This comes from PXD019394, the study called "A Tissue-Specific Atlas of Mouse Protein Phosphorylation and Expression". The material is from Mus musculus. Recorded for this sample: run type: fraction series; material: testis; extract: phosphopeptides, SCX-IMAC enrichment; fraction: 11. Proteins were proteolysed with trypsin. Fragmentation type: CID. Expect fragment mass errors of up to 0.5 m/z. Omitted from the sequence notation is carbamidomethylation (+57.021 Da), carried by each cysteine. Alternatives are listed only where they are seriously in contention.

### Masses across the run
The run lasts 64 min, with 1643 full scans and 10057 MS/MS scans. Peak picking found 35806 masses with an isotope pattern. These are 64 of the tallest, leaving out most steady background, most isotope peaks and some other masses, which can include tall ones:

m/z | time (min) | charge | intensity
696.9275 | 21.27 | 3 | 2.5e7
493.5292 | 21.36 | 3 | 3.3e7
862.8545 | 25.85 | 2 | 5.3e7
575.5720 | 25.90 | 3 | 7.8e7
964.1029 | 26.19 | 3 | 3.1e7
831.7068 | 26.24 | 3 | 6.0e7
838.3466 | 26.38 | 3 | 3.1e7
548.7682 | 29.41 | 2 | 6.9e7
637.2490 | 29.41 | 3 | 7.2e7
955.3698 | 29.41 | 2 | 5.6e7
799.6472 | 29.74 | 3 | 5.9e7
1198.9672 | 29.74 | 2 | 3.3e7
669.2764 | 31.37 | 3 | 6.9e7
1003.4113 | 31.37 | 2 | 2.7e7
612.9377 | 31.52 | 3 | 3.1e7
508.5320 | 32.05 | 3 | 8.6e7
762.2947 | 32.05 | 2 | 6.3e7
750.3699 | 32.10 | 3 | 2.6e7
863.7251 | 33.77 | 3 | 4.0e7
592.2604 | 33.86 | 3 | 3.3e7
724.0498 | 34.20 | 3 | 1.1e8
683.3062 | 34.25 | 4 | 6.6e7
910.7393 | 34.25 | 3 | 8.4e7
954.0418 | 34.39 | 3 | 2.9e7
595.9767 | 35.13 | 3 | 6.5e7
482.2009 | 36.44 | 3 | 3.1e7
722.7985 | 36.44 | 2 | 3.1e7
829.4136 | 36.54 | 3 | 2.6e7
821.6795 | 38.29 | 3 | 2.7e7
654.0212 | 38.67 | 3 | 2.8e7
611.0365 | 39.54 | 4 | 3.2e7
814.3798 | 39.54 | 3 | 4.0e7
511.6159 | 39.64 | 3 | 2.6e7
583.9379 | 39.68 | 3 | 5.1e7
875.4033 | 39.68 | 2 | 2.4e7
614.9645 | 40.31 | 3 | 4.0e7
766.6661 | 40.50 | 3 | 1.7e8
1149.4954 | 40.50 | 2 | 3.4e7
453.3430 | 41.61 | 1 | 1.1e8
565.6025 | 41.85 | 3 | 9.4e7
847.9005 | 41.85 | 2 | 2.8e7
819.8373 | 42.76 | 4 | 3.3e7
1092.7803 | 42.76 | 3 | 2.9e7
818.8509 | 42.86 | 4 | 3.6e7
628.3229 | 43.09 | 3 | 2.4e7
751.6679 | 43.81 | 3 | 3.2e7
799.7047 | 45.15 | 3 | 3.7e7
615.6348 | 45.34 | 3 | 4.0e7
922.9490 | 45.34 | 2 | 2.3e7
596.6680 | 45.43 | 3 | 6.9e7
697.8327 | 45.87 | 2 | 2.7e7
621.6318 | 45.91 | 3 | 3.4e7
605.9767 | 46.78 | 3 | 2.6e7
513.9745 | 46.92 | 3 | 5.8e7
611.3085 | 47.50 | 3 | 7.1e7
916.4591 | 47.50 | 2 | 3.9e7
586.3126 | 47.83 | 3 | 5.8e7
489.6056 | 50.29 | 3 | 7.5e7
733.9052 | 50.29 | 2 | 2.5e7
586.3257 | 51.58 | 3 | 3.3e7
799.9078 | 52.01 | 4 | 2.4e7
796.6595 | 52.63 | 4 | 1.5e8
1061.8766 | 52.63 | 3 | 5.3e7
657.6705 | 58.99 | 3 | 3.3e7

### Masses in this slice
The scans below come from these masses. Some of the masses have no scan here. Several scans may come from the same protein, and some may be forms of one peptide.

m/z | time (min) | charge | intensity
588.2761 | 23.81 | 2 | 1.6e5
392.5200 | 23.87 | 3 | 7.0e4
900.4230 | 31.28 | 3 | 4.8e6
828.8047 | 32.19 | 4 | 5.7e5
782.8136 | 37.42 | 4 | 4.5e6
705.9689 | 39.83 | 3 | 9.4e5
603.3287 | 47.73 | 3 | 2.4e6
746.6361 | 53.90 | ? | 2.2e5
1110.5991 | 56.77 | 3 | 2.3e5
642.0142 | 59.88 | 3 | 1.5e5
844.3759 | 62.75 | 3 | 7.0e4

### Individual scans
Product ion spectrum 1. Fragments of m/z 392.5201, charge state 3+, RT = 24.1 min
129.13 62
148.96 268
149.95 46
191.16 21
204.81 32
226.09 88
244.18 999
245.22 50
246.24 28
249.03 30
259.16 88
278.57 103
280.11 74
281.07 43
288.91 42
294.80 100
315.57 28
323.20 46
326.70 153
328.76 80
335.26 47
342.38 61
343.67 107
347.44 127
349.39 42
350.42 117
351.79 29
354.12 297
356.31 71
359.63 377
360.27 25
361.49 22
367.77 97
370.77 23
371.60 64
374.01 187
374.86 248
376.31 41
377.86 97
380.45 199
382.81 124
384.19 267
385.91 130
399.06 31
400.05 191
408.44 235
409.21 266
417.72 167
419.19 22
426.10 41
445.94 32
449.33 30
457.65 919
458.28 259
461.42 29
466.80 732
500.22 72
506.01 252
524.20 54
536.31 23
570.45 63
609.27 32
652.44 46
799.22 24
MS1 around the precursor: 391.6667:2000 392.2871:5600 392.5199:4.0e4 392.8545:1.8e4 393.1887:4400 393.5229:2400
Annotated peaks:
244.18	y2
278.57	y5 2+
326.70	y6 2+
342.38	y3-NH3
408.44	y7-H2O 2+
445.94	y8 2+
652.44	y6
Ranked matches:
1. ERGT[Phospho]PPVDPK [0.99]

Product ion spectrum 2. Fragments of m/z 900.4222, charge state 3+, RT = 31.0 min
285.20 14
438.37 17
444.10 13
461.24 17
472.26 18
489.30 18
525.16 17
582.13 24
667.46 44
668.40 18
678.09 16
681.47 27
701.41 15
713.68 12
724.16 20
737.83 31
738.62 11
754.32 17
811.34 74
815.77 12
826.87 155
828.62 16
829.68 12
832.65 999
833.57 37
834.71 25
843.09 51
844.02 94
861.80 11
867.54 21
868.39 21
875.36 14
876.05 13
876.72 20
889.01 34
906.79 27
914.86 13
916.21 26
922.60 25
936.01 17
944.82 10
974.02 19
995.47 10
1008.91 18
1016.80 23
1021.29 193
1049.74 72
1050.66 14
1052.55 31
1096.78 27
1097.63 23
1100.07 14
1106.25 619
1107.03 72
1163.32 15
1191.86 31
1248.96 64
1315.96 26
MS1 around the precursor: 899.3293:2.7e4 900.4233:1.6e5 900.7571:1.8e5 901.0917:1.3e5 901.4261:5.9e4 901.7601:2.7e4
Annotated peaks:
667.46	y7
668.40	y7 isotope
737.83	y25 3+
811.34	y9
826.87	y28-NH3 3+ or y28-H2O 3+
832.65	y28 3+
844.02	y19 2+ or b19-H2O 2+
916.21	y21 2+
1021.29	y23 2+
1049.74	y24 2+
1052.55	y12
1106.25	y25 2+
1191.86	y27 2+
Ranked matches:
1. GFP[Oxidation]GNP[Oxidation]GPP[Oxidation]GSP[Oxidation]GAAGHQGAIGSP[Oxidation]GPAGPR [0.35]

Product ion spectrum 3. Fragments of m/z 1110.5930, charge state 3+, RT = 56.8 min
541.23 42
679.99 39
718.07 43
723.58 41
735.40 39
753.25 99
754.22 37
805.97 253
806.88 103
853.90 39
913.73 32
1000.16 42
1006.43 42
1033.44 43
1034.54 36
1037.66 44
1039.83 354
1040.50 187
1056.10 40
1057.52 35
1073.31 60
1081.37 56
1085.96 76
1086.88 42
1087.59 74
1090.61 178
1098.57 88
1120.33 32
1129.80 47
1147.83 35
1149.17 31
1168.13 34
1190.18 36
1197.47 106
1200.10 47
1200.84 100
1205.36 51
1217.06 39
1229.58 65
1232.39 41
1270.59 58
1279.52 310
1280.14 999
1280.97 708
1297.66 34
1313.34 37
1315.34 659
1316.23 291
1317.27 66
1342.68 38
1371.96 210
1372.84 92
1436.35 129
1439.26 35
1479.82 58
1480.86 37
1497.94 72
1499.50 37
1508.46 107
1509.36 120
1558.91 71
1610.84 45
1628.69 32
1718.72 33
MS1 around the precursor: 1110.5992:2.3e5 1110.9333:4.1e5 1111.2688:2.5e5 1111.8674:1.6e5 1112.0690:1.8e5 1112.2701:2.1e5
Annotated peaks:
753.25	b8-H2O
754.22	b8-H2O isotope
805.97	y14 2+
1039.83	y28 3+
1280.14	y22 2+
1315.34	y23 2+
1371.96	y24 2+
1436.35	y25 2+
1479.82	y26 2+
1497.94	b27 2+
1508.46	y27 2+
1558.91	y28 2+
1610.84	y14
1718.72	b16
Ranked matches:
1. VLTGSELAPAVFFKEEPPRPLQNNFIVGMK at M+1 [0.90]

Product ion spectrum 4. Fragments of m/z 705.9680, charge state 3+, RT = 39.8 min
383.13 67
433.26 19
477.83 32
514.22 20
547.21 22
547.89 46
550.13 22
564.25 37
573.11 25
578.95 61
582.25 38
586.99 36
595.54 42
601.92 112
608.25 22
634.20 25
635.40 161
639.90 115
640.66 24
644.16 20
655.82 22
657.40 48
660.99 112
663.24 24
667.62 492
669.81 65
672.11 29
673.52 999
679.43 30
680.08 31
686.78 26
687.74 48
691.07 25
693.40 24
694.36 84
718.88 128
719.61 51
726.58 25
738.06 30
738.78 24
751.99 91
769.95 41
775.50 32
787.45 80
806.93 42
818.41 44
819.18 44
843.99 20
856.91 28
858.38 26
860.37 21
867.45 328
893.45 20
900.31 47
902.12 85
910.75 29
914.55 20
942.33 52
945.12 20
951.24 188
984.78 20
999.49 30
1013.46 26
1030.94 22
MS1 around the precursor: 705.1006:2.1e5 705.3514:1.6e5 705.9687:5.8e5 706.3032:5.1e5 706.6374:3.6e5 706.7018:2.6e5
Annotated peaks:
383.13	b3
586.99	y10 2+
601.92	y16-H3PO4 3+
635.40	y11 2+
639.90	y17-H3PO4 3+
673.52	precursor-H3PO4 3+
718.88	y12 2+
775.50	y13 2+
867.45	y15 2+
902.12	y16-H3PO4 2+
951.24	y16 2+
Ranked matches:
1. TNS[Phospho]PSIS[Phospho]PSMLSNAEHKR [0.95]
2. T[Phospho]NSPSIS[Phospho]PSMLSNAEHKR [0.05]

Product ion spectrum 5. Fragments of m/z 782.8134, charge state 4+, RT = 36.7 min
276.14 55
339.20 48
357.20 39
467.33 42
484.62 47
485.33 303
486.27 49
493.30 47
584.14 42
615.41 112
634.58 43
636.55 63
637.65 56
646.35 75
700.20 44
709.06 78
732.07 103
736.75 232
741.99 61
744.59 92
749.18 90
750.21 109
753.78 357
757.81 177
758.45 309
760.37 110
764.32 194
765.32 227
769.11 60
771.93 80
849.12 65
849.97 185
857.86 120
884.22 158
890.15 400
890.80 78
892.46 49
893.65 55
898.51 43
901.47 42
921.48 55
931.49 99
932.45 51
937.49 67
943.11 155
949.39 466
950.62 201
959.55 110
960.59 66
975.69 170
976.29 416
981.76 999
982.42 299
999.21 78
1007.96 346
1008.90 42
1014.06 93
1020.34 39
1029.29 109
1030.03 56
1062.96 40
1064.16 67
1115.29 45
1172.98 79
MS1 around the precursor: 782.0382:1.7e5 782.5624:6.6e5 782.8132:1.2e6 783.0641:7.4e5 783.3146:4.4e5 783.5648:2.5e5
Annotated peaks:
357.20	y5 2+
493.30	b9 2+
615.41	y5-H3PO4
736.75	b13 2+
758.45	precursor-H3PO4 4+
765.32	b7-H2O
857.86	y21 3+
890.15	y22 3+
898.51	b8
901.47	y15-H3PO4 2+
921.48	b16 2+
949.39	y24-H3PO4 3+
981.76	y24 3+
1007.96	y16 2+
1030.03	b19-H3PO4 2+
1115.29	y18 2+
1172.98	y19 2+
Ranked matches:
1. ALFKPPEDSQDDES[Phospho]DSDAEEEQTT[Phospho]KR at M+1 [0.30]
2. ALFKPPEDSQDDES[Phospho]DSDAEEEQT[Phospho]TKR at M+1 [0.25]
3. ALFKPPEDSQDDESDS[Phospho]DAEEEQTT[Phospho]KR at M+1 [0.20]
4. ALFKPPEDSQDDESDS[Phospho]DAEEEQT[Phospho]TKR at M+1 [0.20]

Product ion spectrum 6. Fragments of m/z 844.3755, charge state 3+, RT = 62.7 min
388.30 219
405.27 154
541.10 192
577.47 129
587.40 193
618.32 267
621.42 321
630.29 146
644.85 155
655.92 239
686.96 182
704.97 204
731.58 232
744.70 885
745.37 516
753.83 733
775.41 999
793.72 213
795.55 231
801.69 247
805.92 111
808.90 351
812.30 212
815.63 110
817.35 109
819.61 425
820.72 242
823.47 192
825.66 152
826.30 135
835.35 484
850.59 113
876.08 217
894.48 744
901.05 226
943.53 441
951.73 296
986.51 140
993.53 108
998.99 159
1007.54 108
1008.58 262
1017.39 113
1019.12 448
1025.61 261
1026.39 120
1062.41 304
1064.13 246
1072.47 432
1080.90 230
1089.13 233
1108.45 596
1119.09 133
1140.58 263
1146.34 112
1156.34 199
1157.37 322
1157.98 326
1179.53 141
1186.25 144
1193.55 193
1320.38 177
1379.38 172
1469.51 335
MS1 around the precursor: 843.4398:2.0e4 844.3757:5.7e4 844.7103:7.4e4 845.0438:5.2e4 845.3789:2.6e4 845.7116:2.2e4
Annotated peaks:
388.30	y4
587.40	b5
630.29	y6
731.58	y7
753.83	b12 2+
819.61	b13 2+
894.48	y8
901.05	b14 2+
951.73	b15 2+
998.99	b16-H2O 2+
1007.54	y9-H2O or y17-H2O 2+
1025.61	y9
1072.47	b17 2+
1108.45	b18 2+ or b19-H3PO4 2+
1157.98	b19 2+
Ranked matches:
1. KRQSSES[Phospho]DIES[Phospho]VMYTIEAVAK [0.30]
2. KRQSS[Phospho]ESDIES[Phospho]VMYTIEAVAK [0.20]
3. KRQS[Phospho]SESDIES[Phospho]VMYTIEAVAK [0.20]
4. KRQS[Phospho]SES[Phospho]DIESVMYTIEAVAK [0.10]

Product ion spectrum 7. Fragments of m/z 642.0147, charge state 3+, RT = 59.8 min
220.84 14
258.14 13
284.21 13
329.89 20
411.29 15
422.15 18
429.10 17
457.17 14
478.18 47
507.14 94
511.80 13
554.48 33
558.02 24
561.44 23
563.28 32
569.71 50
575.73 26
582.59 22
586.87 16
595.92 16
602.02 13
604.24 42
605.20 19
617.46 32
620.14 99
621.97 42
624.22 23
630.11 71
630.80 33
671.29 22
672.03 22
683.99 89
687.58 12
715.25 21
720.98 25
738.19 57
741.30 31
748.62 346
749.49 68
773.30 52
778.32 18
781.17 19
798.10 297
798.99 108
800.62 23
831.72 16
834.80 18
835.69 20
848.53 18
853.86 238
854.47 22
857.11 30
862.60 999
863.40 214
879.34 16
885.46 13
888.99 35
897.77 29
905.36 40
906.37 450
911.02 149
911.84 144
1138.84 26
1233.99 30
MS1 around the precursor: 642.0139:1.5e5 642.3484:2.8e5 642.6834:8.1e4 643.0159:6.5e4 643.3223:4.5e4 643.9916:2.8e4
Annotated peaks:
507.14	y7 2+
563.28	y8 2+
620.14	y9 2+ or b10 2+
683.99	y10 2+
748.62	y11 2+
798.10	y12 2+
853.86	y13-H2O 2+ or y13-NH3 2+
862.60	y13 2+
906.37	y14 2+
Ranked matches:
1. LSEVEQLLYYLQNRR [0.99]

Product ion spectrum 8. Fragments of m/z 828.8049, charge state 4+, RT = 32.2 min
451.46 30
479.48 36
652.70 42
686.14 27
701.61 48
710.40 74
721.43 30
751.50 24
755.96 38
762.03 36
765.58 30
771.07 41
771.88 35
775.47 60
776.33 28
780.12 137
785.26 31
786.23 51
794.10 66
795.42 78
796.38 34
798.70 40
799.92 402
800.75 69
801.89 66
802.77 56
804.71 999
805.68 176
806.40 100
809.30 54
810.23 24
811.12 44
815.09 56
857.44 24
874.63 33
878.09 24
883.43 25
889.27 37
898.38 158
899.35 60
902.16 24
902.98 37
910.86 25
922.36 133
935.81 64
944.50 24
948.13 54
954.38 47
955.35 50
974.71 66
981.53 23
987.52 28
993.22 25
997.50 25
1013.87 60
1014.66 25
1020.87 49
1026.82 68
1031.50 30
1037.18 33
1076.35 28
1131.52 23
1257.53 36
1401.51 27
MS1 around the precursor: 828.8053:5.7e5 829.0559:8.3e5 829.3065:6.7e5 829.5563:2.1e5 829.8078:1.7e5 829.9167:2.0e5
Annotated peaks:
479.48	b9-H3PO4 2+
710.40	b12-H3PO4 2+
804.71	precursor-H3PO4 4+
898.38	y16 2+
922.36	y8
Ranked matches:
1. HVTLPSS[Phospho]PRS[Phospho]NT[Phospho]PMGDKDDDDDDDADEK [0.25]
2. HVTLPS[Phospho]S[Phospho]PRSNT[Phospho]PMGDKDDDDDDDADEK [0.15]
3. HVTLPS[Phospho]SPRS[Phospho]NT[Phospho]PMGDKDDDDDDDADEK [0.10]
4. HVTLPS[Phospho]S[Phospho]PRS[Phospho]NTPMGDKDDDDDDDADEK [0.05]

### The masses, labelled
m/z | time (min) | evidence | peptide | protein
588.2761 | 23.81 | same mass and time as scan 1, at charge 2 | ERGT[Phospho]PPVDPK | Prrc2a
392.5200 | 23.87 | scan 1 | ERGT[Phospho]PPVDPK | Prrc2a
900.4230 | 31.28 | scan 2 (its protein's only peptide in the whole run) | GFP[Oxidation]GNP[Oxidation]GPP[Oxidation]GSP[Oxidation]GAAGHQGAIGSP[Oxidation]GPAGPR (only a guess) | Col3a1, if the peptide is right (rests on one peptide)
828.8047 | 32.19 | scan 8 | HVTLPSS[Phospho]PRS[Phospho]NT[Phospho]PMGDKDDDDDDDADEK (only a guess) | Ubr4, if the peptide is right
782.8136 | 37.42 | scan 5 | ALFKPPEDSQDDES[Phospho]DSDAEEEQTT[Phospho]KR at M+1 (site uncertain) | Thoc5
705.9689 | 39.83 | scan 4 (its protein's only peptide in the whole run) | TNS[Phospho]PSIS[Phospho]PSMLSNAEHKR (site uncertain) | Atxn2 (rests on one peptide)
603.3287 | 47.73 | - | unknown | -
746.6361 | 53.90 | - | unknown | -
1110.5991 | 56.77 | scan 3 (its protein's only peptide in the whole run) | VLTGSELAPAVFFKEEPPRPLQNNFIVGMK at M+1 | Scml2 (rests on one peptide)
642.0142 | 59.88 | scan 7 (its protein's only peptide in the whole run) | LSEVEQLLYYLQNRR | Kifap3 (rests on one peptide)
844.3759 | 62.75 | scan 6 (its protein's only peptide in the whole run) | KRQSSES[Phospho]DIES[Phospho]VMYTIEAVAK (only a guess) | Bbx, if the peptide is right (rests on one peptide)